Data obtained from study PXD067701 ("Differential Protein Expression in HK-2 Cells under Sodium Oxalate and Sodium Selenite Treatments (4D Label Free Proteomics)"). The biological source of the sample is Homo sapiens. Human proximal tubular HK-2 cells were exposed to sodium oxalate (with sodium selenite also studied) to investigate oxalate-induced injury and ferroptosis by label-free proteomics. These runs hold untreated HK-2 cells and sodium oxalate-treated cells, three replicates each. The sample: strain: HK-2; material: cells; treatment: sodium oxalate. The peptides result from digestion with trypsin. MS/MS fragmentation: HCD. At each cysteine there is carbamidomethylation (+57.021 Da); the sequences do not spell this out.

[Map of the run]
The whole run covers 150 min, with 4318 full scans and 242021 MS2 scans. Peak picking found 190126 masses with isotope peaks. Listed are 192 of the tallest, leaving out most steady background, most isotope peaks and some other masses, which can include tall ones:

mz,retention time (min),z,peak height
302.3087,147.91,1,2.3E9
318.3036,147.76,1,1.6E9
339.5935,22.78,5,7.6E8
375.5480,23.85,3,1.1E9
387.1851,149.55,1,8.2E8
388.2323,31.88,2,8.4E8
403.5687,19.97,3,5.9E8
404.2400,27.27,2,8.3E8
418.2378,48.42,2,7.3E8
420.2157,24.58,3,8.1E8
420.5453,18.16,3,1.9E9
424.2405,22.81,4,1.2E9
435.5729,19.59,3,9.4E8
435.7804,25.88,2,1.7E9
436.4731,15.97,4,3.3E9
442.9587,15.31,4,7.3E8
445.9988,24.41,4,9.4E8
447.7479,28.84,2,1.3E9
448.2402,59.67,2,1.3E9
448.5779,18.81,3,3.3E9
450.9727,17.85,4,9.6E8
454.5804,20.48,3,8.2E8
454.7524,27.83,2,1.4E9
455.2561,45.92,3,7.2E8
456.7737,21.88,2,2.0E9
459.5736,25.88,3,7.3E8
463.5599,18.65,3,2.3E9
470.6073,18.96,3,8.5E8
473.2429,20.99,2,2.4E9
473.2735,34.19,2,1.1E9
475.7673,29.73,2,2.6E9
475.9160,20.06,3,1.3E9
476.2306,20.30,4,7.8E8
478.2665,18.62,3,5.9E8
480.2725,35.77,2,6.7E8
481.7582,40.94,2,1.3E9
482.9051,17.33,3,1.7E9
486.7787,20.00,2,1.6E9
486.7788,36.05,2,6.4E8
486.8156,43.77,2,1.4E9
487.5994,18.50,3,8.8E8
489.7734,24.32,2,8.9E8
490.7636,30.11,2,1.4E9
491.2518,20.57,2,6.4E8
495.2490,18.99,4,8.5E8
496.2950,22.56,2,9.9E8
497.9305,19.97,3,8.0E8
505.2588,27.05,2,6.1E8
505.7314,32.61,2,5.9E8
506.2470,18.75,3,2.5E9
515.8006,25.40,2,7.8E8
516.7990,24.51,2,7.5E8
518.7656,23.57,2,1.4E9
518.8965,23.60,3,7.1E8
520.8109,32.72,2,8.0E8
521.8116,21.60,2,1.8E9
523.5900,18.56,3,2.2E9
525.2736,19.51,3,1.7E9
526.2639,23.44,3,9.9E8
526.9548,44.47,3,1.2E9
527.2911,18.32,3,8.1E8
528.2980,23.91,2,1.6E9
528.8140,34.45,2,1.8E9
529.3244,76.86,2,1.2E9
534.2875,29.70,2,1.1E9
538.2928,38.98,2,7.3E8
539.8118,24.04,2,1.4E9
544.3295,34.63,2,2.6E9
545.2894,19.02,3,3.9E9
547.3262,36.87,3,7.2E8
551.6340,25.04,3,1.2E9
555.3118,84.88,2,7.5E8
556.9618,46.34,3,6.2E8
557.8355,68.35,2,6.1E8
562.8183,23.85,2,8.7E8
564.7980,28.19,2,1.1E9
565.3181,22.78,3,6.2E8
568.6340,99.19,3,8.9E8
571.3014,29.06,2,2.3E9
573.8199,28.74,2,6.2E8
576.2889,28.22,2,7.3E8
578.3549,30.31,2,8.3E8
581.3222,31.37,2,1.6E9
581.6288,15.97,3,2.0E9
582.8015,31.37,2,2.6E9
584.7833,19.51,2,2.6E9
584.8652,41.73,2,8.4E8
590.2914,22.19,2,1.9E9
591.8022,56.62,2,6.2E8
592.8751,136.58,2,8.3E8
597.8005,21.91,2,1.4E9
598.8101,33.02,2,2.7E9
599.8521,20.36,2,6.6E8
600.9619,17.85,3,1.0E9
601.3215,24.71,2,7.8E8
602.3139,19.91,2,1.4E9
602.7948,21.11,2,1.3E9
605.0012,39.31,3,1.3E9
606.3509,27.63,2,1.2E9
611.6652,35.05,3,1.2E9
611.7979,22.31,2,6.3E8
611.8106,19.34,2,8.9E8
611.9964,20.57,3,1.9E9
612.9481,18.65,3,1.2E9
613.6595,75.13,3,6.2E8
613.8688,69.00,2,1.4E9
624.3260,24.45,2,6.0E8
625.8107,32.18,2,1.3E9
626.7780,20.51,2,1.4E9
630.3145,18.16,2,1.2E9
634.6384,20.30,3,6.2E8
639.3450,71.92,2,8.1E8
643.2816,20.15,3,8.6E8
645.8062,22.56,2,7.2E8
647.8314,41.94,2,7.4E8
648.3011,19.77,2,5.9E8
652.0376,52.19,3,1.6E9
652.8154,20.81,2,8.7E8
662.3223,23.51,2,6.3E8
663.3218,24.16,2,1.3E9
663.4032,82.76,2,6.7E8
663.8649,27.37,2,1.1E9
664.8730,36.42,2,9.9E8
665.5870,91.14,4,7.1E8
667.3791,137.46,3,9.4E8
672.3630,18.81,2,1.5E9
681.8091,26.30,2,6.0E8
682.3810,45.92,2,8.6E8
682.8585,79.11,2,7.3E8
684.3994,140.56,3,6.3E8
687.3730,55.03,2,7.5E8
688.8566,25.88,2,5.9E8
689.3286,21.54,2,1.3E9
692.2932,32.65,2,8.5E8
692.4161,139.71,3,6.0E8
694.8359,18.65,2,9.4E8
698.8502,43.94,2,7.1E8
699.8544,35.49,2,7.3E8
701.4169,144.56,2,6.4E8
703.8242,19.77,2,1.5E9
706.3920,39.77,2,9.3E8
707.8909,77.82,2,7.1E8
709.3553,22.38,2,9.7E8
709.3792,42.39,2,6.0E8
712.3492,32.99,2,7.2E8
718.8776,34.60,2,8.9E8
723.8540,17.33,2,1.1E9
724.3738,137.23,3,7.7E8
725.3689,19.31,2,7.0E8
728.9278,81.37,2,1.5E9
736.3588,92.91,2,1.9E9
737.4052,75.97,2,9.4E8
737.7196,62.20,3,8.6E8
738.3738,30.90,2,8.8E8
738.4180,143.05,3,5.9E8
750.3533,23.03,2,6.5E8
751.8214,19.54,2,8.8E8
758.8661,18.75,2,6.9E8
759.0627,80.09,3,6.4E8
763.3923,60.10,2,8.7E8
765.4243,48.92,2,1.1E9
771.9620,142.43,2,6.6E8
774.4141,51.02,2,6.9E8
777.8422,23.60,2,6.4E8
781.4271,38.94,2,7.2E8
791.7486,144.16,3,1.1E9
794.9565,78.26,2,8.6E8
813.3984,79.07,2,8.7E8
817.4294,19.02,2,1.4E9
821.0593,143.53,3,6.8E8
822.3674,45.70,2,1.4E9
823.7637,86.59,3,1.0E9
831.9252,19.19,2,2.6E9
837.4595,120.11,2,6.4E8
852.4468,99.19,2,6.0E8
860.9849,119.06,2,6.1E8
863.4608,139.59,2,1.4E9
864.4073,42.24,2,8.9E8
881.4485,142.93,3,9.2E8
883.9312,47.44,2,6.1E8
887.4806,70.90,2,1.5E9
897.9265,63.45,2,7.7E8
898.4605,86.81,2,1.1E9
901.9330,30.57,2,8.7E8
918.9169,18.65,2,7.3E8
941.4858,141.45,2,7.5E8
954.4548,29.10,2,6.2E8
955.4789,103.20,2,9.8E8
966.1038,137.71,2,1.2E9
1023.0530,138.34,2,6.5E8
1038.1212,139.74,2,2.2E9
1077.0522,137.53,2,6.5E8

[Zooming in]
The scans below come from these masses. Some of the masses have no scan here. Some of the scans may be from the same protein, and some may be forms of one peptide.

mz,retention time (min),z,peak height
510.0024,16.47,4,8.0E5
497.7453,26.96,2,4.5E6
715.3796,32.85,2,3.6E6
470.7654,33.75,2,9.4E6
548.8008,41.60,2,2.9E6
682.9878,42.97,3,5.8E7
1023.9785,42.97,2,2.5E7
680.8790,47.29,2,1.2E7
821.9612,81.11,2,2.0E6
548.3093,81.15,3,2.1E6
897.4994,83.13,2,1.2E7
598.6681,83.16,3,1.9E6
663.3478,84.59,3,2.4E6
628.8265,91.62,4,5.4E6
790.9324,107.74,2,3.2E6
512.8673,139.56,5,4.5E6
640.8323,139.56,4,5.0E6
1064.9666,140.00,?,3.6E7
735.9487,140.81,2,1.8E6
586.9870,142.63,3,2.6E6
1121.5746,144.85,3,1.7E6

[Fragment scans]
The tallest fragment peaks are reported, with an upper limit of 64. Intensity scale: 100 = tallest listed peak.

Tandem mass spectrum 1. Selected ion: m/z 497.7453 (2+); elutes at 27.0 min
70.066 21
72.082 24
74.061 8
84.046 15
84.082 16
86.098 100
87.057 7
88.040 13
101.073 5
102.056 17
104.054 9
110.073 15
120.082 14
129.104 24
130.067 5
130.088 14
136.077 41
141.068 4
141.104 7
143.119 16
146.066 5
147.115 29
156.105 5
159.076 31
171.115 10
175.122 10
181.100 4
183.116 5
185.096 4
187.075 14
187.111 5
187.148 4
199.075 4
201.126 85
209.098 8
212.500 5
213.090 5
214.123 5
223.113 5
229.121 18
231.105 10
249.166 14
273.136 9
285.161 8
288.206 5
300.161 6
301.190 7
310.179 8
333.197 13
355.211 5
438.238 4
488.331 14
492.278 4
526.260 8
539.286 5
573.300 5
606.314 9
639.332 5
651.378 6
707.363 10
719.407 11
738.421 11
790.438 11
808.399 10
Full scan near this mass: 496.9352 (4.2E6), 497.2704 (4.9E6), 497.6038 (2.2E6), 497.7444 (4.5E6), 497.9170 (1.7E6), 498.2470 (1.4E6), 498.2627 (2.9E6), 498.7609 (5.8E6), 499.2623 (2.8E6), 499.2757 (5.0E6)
Fragment matches:
74.061	immonium T
84.082	immonium K-NH3
86.098	immonium L/I
88.040	a1
129.104	y1-H2O
130.088	y1-NH3
147.115	y1
159.076	a2
187.075	b2
333.197	y2
606.314	y4
707.363	y5
Proposed peptide: DATTCIWK
Match probability: 85%
Next best: anything else, probability 15%
From: Probable cytosolic iron-sulfur protein assembly protein CIAO1 (CIAO1, O76071)

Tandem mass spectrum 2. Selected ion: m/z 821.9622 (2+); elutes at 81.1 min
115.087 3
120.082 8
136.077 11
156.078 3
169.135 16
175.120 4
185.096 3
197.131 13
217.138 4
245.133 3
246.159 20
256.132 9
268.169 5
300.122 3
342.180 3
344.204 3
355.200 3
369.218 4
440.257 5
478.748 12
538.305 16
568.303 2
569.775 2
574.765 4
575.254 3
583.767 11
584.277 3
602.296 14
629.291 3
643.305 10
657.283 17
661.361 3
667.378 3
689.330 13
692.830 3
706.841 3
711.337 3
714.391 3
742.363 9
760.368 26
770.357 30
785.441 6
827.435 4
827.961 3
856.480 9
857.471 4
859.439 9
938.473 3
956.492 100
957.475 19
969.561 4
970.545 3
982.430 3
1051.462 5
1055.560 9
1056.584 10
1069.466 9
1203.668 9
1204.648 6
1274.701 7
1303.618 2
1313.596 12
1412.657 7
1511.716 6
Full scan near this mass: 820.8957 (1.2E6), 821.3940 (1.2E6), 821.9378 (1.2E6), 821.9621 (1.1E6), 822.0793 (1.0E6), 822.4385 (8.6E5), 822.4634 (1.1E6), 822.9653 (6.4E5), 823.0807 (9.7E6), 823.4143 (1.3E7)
Fragment matches:
120.082	immonium F
175.120	y1
185.096	b2
256.132	b3
369.218	b4
440.257	b5
714.391	y7
785.441	y8
856.480	y9
969.561	y10
1056.584	y11
1203.668	y12
1274.701	y13
Proposed peptide: SPALAFSLAATAQAAPR
Match probability: 90%
Next best: none found
From: KH domain-containing RNA-binding protein QKI (QKI, Q96PU8)

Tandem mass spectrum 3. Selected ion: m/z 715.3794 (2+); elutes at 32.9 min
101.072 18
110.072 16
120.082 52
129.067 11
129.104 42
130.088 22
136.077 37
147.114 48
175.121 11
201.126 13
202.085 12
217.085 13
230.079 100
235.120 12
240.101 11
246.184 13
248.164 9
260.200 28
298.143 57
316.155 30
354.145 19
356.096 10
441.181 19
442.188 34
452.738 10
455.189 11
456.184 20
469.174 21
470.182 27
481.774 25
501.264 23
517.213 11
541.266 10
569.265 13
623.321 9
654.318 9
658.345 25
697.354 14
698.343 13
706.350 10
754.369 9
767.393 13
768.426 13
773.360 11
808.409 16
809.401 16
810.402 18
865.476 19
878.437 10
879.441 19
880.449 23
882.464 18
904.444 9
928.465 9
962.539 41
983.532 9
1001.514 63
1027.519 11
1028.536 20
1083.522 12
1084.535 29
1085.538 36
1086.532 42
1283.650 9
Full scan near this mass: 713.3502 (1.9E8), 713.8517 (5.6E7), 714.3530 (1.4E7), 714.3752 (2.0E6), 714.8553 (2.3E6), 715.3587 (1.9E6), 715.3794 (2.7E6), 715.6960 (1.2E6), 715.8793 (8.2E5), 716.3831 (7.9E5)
Fragment matches:
110.072	immonium H
129.104	y1-H2O
130.088	y1-NH3
136.077	immonium Y
147.114	y1
217.085	b2
248.164	y2
298.143	b3-H2O
316.155	b3
452.738	y7++
501.264	y8++
654.318	y5
767.393	y6
1001.514	y8
1283.650	b11
Proposed peptide: DTVLPHLYNETK
Match probability: 99%
Next best: none found
From: Cullin-associated NEDD8-dissociated protein 1 (CAND1, Q86VP6)

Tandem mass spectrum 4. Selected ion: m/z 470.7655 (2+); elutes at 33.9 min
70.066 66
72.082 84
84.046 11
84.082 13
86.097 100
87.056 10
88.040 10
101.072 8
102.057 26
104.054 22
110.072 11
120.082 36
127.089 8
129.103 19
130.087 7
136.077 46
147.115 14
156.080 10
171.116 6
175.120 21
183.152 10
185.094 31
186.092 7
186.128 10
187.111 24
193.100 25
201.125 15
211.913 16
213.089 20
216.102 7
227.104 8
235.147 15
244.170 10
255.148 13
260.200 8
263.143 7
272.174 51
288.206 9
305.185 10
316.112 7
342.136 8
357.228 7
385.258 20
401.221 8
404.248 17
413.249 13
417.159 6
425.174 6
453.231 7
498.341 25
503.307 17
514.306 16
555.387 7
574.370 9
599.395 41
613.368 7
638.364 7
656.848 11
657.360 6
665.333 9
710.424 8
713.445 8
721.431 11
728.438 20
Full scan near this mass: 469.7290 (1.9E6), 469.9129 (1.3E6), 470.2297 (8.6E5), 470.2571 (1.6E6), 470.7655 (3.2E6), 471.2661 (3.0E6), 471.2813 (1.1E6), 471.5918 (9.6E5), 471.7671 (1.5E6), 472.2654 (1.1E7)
Fragment matches:
70.066	immonium P
84.046	immonium E-H2O
86.097	immonium L/I
88.040	a1
102.057	immonium E
175.120	y1
185.094	a2
213.089	b2
227.104	PE internal
255.148	y2-NH3
272.174	y2
342.136	b3
385.258	y3
404.248	y7-H2O++
413.249	y7++
425.174	b4-H2O
498.341	y4
599.395	y5
710.424	y6-H2O
728.438	y6
Proposed peptide: DPETLLPR
Match probability: 99%
Next best: none found
From: Cullin-associated NEDD8-dissociated protein 1 (CAND1, Q86VP6)

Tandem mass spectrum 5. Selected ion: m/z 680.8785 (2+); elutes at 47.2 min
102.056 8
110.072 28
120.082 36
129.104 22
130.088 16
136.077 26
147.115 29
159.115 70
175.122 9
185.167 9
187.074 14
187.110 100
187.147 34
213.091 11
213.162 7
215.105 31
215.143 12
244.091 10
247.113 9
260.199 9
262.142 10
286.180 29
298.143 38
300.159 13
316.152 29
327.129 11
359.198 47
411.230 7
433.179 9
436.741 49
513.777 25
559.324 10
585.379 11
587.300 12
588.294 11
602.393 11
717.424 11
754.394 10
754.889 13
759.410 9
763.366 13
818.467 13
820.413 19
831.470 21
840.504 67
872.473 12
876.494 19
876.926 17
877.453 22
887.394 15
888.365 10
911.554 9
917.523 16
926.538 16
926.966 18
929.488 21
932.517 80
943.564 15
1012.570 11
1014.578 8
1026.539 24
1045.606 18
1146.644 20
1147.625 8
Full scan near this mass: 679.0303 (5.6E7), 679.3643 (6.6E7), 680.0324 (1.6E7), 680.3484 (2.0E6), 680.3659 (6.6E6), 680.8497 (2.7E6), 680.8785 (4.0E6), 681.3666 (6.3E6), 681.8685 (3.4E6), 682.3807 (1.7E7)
Fragment matches:
129.104	y1-H2O
130.088	y1-NH3
147.115	y1
187.110	a2
215.105	b2
260.199	y2
286.180	ATI internal
298.143	b3-H2O
316.152	b3
411.230	b4-H2O
602.393	y6
717.424	y7
831.470	y8
932.517	y9
1045.606	y10
1146.644	y11
Proposed peptide: DVTITNDGATILK
Match probability: 99%
Next best: none found
From: T-complex protein 1 subunit delta (CCT4, P50991) (or a close relative)

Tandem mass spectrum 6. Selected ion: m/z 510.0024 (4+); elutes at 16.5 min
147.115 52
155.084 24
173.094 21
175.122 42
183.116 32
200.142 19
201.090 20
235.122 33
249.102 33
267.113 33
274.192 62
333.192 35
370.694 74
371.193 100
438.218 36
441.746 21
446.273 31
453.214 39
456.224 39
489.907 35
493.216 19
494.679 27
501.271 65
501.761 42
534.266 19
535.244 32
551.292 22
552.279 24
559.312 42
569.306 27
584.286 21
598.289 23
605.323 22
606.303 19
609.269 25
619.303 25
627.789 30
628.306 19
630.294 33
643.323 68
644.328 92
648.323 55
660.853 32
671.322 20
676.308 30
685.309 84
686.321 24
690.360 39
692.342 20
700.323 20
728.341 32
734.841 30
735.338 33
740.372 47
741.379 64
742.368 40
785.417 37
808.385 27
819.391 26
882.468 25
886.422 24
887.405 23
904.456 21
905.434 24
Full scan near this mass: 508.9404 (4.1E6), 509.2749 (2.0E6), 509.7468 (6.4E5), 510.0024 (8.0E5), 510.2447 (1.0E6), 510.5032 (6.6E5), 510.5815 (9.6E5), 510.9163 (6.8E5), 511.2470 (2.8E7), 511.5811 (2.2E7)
Fragment matches:
147.115	y1
200.142	a2
438.218	b4-H2O
453.214	y17++++
456.224	b4
551.292	b5-H2O
552.279	b5-NH3
569.306	b5
627.789	y12++
676.308	y13-H2O++
685.309	y13++
700.323	y6
734.841	y14++
735.338	y14++ iso1
886.422	y8
905.434	y17++
Proposed peptide: QVNNLVDSSGHSVGCHAQK
Match probability: 90%
Next best: none found
From: Protein NPAT (NPAT, Q14207)

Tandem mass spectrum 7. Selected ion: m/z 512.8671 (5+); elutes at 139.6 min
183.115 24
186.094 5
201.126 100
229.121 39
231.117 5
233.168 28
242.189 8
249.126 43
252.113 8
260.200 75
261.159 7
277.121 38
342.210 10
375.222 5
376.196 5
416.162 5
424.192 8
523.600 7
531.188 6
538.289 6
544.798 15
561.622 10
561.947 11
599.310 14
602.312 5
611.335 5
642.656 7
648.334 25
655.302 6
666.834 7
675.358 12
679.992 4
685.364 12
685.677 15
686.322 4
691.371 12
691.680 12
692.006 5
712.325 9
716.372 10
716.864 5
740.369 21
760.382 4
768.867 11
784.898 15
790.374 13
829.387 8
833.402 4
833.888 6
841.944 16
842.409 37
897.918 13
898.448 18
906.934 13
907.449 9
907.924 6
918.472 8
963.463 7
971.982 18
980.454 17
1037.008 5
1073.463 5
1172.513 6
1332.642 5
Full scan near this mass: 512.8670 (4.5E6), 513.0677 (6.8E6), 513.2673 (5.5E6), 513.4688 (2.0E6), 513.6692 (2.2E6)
Fragment matches:
201.126	a2
229.121	b2
242.189	y2-H2O
249.126	FE-CO internal
252.113	NH internal
260.200	y2
277.121	FE internal
342.210	b3
375.222	y3
416.162	DHY internal
424.192	FEF internal
523.600	y13+++
531.188	DHYD internal
538.289	y4
544.798	y9++
561.622	y14+++
599.310	y15+++
602.312	y10++
648.334	y16+++
666.834	y11++
675.358	y5
716.372	y12++
740.369	y18+++
784.898	y13++
790.374	y6
833.402	y14-NH3++
898.448	y15++
918.472	y7
963.463	y16-NH3++
971.982	y16++
1332.642	y11
Proposed peptide: LDIFEFLNHVEDGLKDHYDIK
Match probability: 99%
Next best: none found
From: Cullin-associated NEDD8-dissociated protein 1 (CAND1, Q86VP6)

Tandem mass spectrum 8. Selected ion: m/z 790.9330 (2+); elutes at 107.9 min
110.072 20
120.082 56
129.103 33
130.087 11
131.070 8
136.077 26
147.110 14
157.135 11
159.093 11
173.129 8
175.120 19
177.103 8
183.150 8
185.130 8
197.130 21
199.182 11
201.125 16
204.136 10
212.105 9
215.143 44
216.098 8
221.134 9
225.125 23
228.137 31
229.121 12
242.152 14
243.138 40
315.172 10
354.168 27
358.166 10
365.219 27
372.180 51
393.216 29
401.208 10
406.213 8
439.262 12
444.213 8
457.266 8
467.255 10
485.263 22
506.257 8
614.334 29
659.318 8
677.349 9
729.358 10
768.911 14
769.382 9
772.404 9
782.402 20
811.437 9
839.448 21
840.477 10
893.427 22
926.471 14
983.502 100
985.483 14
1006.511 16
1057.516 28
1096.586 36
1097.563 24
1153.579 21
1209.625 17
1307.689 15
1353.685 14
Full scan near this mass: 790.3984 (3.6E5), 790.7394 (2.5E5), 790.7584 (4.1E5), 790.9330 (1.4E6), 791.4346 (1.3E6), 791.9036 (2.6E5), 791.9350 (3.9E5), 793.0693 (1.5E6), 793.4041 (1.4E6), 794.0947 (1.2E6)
Fragment matches:
120.082	immonium F
129.103	y1-H2O
130.087	y1-NH3
147.110	y1
215.143	a2
225.125	b2-H2O
228.137	QV internal
243.138	b2
354.168	b3-H2O
372.180	b3
457.266	a4
467.255	b4-H2O
485.263	b4
782.402	precursor-NH3++
839.448	y8
926.471	y9
983.502	y10
1096.586	y11
Proposed peptide: EIELIGSGGFGQVFK
Match probability: 99%
Next best: none found
From: Interferon-induced, double-stranded RNA-activated protein kinase (EIF2AK2, P19525)

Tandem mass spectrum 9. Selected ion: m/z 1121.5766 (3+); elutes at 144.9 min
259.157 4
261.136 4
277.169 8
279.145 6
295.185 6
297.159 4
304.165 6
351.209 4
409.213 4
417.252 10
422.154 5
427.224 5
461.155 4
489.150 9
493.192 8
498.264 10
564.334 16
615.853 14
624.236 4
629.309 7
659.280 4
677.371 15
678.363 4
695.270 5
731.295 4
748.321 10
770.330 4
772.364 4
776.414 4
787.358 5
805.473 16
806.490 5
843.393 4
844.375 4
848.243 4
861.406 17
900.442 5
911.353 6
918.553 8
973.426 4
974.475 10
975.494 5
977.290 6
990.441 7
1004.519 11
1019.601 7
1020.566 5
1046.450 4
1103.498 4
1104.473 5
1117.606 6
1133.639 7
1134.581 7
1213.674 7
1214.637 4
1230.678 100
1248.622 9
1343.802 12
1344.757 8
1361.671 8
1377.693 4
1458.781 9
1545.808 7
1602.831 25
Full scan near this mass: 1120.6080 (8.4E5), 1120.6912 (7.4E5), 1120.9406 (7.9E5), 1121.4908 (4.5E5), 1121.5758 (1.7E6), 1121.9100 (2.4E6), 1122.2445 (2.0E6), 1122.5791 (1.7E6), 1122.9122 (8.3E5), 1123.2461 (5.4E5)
Fragment matches:
304.165	y2
417.252	y3
615.853	y10++
731.295	b7-NH3
748.321	b7
805.473	y6
843.393	b8-H2O
844.375	b8-NH3
861.406	b8
918.553	y7
974.475	b9
1019.601	y8
1133.639	y9
1213.674	y10-NH3
1230.678	y10
1343.802	y11
1361.671	b12
1458.781	y12
Proposed peptide: AISCMGQIICNLGDNLGSDLPNTLQIFLER
Match probability: 90%
Next best: none found
From: Cullin-associated NEDD8-dissociated protein 1 (CAND1, Q86VP6)

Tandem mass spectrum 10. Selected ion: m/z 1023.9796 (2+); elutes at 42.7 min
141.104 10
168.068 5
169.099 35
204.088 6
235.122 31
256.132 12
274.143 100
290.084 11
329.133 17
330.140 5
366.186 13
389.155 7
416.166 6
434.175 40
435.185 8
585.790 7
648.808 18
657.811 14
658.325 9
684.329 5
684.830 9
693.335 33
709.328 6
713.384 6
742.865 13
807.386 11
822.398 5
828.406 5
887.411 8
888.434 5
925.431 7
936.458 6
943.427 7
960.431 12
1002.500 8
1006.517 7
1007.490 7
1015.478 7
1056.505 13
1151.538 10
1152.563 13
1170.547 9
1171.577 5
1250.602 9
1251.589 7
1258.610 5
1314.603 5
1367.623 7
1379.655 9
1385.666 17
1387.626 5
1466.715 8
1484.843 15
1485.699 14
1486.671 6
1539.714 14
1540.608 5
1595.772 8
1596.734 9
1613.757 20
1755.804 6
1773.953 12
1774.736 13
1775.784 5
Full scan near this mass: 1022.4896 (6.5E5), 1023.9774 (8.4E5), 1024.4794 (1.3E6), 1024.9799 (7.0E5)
Fragment matches:
141.104	PA-CO internal
169.099	PA internal
235.122	b2
256.132	y3-H2O
274.143	y3
290.084	EC internal
329.133	CPA internal
389.155	VEC internal
416.166	y4-H2O
434.175	y4
585.790	b10++
648.808	b12-H2O++
657.811	b12++
684.329	b13-H2O++
684.830	b13-NH3++
693.335	b13++
713.384	b6
742.865	b14++
807.386	b15++
828.406	b7
887.411	b16++
925.431	b8-H2O
943.427	b8
1056.505	b9
1152.563	b10-H2O
1170.547	b10
1314.603	b12
1367.623	b13-H2O
1385.666	b13
1466.715	b14-H2O
1595.772	b15-H2O
1596.734	b15-NH3
1613.757	b15
1755.804	b16-H2O
Proposed peptide: HPHDIIDDINSGAVECPAS
Match probability: 99%
Next best: none found
From: Large ribosomal subunit protein uL11 (RPL12, P30050)

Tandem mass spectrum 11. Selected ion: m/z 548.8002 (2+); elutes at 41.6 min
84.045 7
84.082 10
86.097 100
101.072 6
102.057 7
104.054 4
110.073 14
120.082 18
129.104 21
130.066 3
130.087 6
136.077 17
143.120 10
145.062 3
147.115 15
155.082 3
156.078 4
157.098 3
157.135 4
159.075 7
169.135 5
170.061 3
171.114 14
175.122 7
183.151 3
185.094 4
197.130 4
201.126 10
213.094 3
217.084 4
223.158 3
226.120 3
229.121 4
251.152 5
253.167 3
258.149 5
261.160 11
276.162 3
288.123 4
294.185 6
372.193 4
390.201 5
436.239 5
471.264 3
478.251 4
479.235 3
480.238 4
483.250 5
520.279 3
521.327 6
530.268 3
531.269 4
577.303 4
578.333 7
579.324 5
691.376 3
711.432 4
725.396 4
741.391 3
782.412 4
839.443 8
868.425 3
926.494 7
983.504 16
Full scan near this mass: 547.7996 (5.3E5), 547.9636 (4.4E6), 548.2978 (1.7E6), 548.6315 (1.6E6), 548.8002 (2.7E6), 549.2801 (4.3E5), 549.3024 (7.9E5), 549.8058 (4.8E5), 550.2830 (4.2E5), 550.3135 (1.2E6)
Compared with scan 8, the neutral mass is about 484.27 Da lighter. Shared peaks include that scan's y1, y8 and y10.
Fragment matches:
84.045	immonium Q-NH3
84.082	immonium K-NH3
86.097	immonium L/I
101.072	immonium Q
120.082	immonium F
129.104	y1-H2O
130.087	y1-NH3
143.120	a2
145.062	GS internal
147.115	y1
171.114	b2
258.149	b3
294.185	y2
372.193	b5
483.250	y10-H2O++
578.333	y5
725.396	y6
782.412	y7
839.443	y8
926.494	y9
983.504	y10
Proposed peptide: IGSGGFGQVFK
Match probability: 99%
Next best: none found
From: Interferon-induced, double-stranded RNA-activated protein kinase (EIF2AK2, P19525)

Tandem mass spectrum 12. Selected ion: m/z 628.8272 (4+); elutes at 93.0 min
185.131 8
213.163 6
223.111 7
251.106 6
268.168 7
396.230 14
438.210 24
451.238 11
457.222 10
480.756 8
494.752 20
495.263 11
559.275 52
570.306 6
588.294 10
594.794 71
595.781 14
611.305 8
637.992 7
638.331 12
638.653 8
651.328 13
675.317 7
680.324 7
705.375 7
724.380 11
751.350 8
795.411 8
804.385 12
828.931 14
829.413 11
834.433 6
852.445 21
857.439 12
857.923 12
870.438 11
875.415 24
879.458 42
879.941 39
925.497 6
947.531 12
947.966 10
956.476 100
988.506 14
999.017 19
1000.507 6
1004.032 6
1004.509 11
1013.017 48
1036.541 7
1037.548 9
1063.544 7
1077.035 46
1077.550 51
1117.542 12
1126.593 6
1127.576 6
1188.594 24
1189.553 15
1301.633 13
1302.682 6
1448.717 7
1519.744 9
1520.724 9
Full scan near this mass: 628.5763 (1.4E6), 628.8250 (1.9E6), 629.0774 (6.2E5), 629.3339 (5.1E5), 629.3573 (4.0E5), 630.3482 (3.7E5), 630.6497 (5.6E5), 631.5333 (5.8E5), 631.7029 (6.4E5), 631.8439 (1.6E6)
Fragment matches: no ion series assigned
Proposed peptide: not identified

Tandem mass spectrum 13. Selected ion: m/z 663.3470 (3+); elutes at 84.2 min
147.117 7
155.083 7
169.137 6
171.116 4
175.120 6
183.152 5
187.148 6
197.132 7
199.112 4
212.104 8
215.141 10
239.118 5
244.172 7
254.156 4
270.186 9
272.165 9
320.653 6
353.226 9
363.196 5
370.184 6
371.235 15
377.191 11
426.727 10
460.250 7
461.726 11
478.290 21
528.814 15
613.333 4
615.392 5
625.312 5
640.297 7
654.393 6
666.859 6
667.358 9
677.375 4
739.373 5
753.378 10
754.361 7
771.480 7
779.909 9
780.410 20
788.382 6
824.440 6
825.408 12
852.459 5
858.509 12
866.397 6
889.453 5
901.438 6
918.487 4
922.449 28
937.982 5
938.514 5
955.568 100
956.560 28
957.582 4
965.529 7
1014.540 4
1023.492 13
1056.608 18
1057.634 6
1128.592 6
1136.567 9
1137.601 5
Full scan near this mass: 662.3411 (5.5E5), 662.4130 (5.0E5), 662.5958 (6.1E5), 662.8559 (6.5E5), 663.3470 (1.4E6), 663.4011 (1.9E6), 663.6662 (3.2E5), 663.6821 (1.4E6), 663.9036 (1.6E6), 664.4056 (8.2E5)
Fragment matches:
147.117	y1
183.152	a2
377.191	b7++
426.727	b8++
461.726	y8++
625.312	y5
739.373	b14-NH3++
753.378	b7
754.361	y6
852.459	b8
889.453	y16++
922.449	y8
937.982	y17++
965.529	b9
1023.492	y9
1136.567	y10
Proposed peptide: LPNFGSHVLTPAEMEAFK
Match probability: 90%
Next best: none found
From: GTPase-activating protein and VPS9 domain-containing protein 1 (GAPVD1, Q14C86)

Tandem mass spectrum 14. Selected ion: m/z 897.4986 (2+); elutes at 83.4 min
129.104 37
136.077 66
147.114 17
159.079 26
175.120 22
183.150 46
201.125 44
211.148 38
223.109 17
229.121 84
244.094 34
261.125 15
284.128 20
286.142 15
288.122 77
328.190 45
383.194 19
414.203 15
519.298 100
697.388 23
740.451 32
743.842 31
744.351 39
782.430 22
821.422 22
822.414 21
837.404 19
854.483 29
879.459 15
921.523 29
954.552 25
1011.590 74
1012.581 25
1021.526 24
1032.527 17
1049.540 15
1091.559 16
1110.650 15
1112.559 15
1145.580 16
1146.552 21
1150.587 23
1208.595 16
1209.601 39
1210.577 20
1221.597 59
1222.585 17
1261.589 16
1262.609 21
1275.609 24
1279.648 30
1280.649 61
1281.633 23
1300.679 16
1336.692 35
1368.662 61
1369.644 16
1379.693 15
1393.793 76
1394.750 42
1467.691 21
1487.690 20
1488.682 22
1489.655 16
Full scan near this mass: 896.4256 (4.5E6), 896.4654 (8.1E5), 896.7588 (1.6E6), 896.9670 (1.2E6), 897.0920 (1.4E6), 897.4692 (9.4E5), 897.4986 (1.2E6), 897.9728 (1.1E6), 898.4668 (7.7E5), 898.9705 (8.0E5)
Fragment matches:
129.104	y1-H2O
147.114	y1
159.079	b2
288.122	b3
383.194	b4-H2O
697.388	y13++
822.414	b9-H2O
954.552	y8
1011.590	y9
1032.527	b11-H2O
1110.650	y10
1393.793	y13
Proposed peptide: SAELPDAVGPIVQLQEK
Match probability: 90%
Next best: none found
From: KH domain-containing RNA-binding protein QKI (QKI, Q96PU8)

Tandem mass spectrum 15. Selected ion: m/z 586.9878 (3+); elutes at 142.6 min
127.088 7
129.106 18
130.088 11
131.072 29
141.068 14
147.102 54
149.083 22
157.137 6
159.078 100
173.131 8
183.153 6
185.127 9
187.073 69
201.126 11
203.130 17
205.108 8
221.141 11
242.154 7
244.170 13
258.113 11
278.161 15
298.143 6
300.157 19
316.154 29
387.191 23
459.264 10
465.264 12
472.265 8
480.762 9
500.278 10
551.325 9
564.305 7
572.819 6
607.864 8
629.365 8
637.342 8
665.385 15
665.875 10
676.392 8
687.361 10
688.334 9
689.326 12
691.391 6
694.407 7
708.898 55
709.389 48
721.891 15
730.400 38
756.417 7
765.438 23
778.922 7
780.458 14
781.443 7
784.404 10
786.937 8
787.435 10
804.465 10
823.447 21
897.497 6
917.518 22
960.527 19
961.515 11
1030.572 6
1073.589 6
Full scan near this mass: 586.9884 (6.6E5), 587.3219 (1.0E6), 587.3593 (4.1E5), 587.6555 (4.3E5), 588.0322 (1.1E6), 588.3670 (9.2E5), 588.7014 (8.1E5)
Fragment matches:
130.088	y1-NH3
159.078	a2
187.073	b2
278.161	y2
298.143	LSD-H2O internal
300.157	b3
316.154	LSD internal
387.191	b4
480.762	y7++
564.305	y9-NH3++
572.819	y9++
629.365	y10++
676.392	y5
721.891	y12-NH3++
730.400	y12++
786.937	y13++
787.435	y13++ iso1
823.447	y6
960.527	y7
1073.589	y8
Proposed peptide: DALSDLALHFLNK(+43.01)MK
Match probability: 85%
Next best: anything else, probability 15%
From: T-complex protein 1 subunit delta (CCT4, P50991)

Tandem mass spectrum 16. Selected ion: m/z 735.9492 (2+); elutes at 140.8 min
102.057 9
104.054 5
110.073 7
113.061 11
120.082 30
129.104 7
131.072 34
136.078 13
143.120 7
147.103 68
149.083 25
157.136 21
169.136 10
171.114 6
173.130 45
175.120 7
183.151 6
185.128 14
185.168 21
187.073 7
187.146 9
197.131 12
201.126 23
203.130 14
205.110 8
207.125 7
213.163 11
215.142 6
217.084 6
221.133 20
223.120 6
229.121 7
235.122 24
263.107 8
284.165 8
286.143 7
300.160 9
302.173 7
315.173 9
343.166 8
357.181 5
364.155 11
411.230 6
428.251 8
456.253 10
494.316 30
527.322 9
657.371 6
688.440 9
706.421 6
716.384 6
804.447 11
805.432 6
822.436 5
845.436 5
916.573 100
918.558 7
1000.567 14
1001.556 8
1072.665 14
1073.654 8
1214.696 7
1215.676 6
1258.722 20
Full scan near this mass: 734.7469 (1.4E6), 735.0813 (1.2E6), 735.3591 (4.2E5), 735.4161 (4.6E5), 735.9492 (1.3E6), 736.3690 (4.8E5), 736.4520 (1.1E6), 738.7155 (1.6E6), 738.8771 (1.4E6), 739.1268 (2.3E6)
Fragment matches:
102.057	immonium E
120.082	immonium F
175.120	y1
185.168	a2
213.163	b2
286.143	EGV internal
300.160	LGE internal
343.166	GEGV internal
357.181	LGEG internal
456.253	b5
706.421	y6
916.573	y8
1072.665	y10
1258.722	y12
Proposed peptide: VLGEGVPILASFLR
Match probability: 75%
Next best: anything else, probability 25%
From: Cullin-associated NEDD8-dissociated protein 1 (CAND1, Q86VP6), if the peptide is right

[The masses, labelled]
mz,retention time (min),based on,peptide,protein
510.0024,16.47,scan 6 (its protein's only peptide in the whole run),QVNNLVDSSGHSVGCHAQK,NPAT (rests on one peptide)
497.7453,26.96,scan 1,DATTCIWK,CIAO1
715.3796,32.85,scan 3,DTVLPHLYNETK,CAND1
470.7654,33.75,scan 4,DPETLLPR,CAND1
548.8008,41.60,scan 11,IGSGGFGQVFK,EIF2AK2
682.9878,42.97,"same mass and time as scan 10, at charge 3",HPHDIIDDINSGAVECPAS,RPL12
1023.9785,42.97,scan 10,HPHDIIDDINSGAVECPAS,RPL12
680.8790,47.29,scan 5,DVTITNDGATILK,CCT4 (or a close relative)
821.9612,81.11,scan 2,SPALAFSLAATAQAAPR,QKI
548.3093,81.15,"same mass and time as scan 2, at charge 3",SPALAFSLAATAQAAPR,QKI
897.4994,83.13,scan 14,SAELPDAVGPIVQLQEK,QKI
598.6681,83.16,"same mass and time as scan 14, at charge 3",SAELPDAVGPIVQLQEK,QKI
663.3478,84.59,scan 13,LPNFGSHVLTPAEMEAFK,GAPVD1
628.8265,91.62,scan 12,no label,-
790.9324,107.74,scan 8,EIELIGSGGFGQVFK,EIF2AK2
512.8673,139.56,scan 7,LDIFEFLNHVEDGLKDHYDIK,CAND1
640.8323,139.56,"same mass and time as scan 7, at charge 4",LDIFEFLNHVEDGLKDHYDIK,CAND1
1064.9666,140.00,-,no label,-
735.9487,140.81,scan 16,VLGEGVPILASFLR (uncertain),"CAND1, if the peptide is right"
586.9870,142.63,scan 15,DALSDLALHFLNK(+43.01)MK,CCT4
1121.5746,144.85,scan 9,AISCMGQIICNLGDNLGSDLPNTLQIFLER,CAND1

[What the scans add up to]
- Scans 2 and 14: 2 peptides of KH domain-containing RNA-binding protein QKI (QKI, Q96PU8). These scans cover residues 69-85 and 211-227 of its 341 residues.
- Scans 3, 4, 7 and 9: 4 peptides of Cullin-associated NEDD8-dissociated protein 1 (CAND1, Q86VP6). These scans cover residues 589-618, 962-969, 1046-1057 and 1100-1120 of its 1230 residues. Scan 16 may belong here too.
- Scans 5 and 15: 2 peptides of T-complex protein 1 subunit delta (CCT4, P50991). These scans cover residues 67-79 and 307-321 of its 539 residues. 1 of the peptides could also come from a close relative.
- Scans 8 and 11: 2 peptides of Interferon-induced, double-stranded RNA-activated protein kinase (EIF2AK2, P19525). These scans cover residues 269-283 of its 551 residues.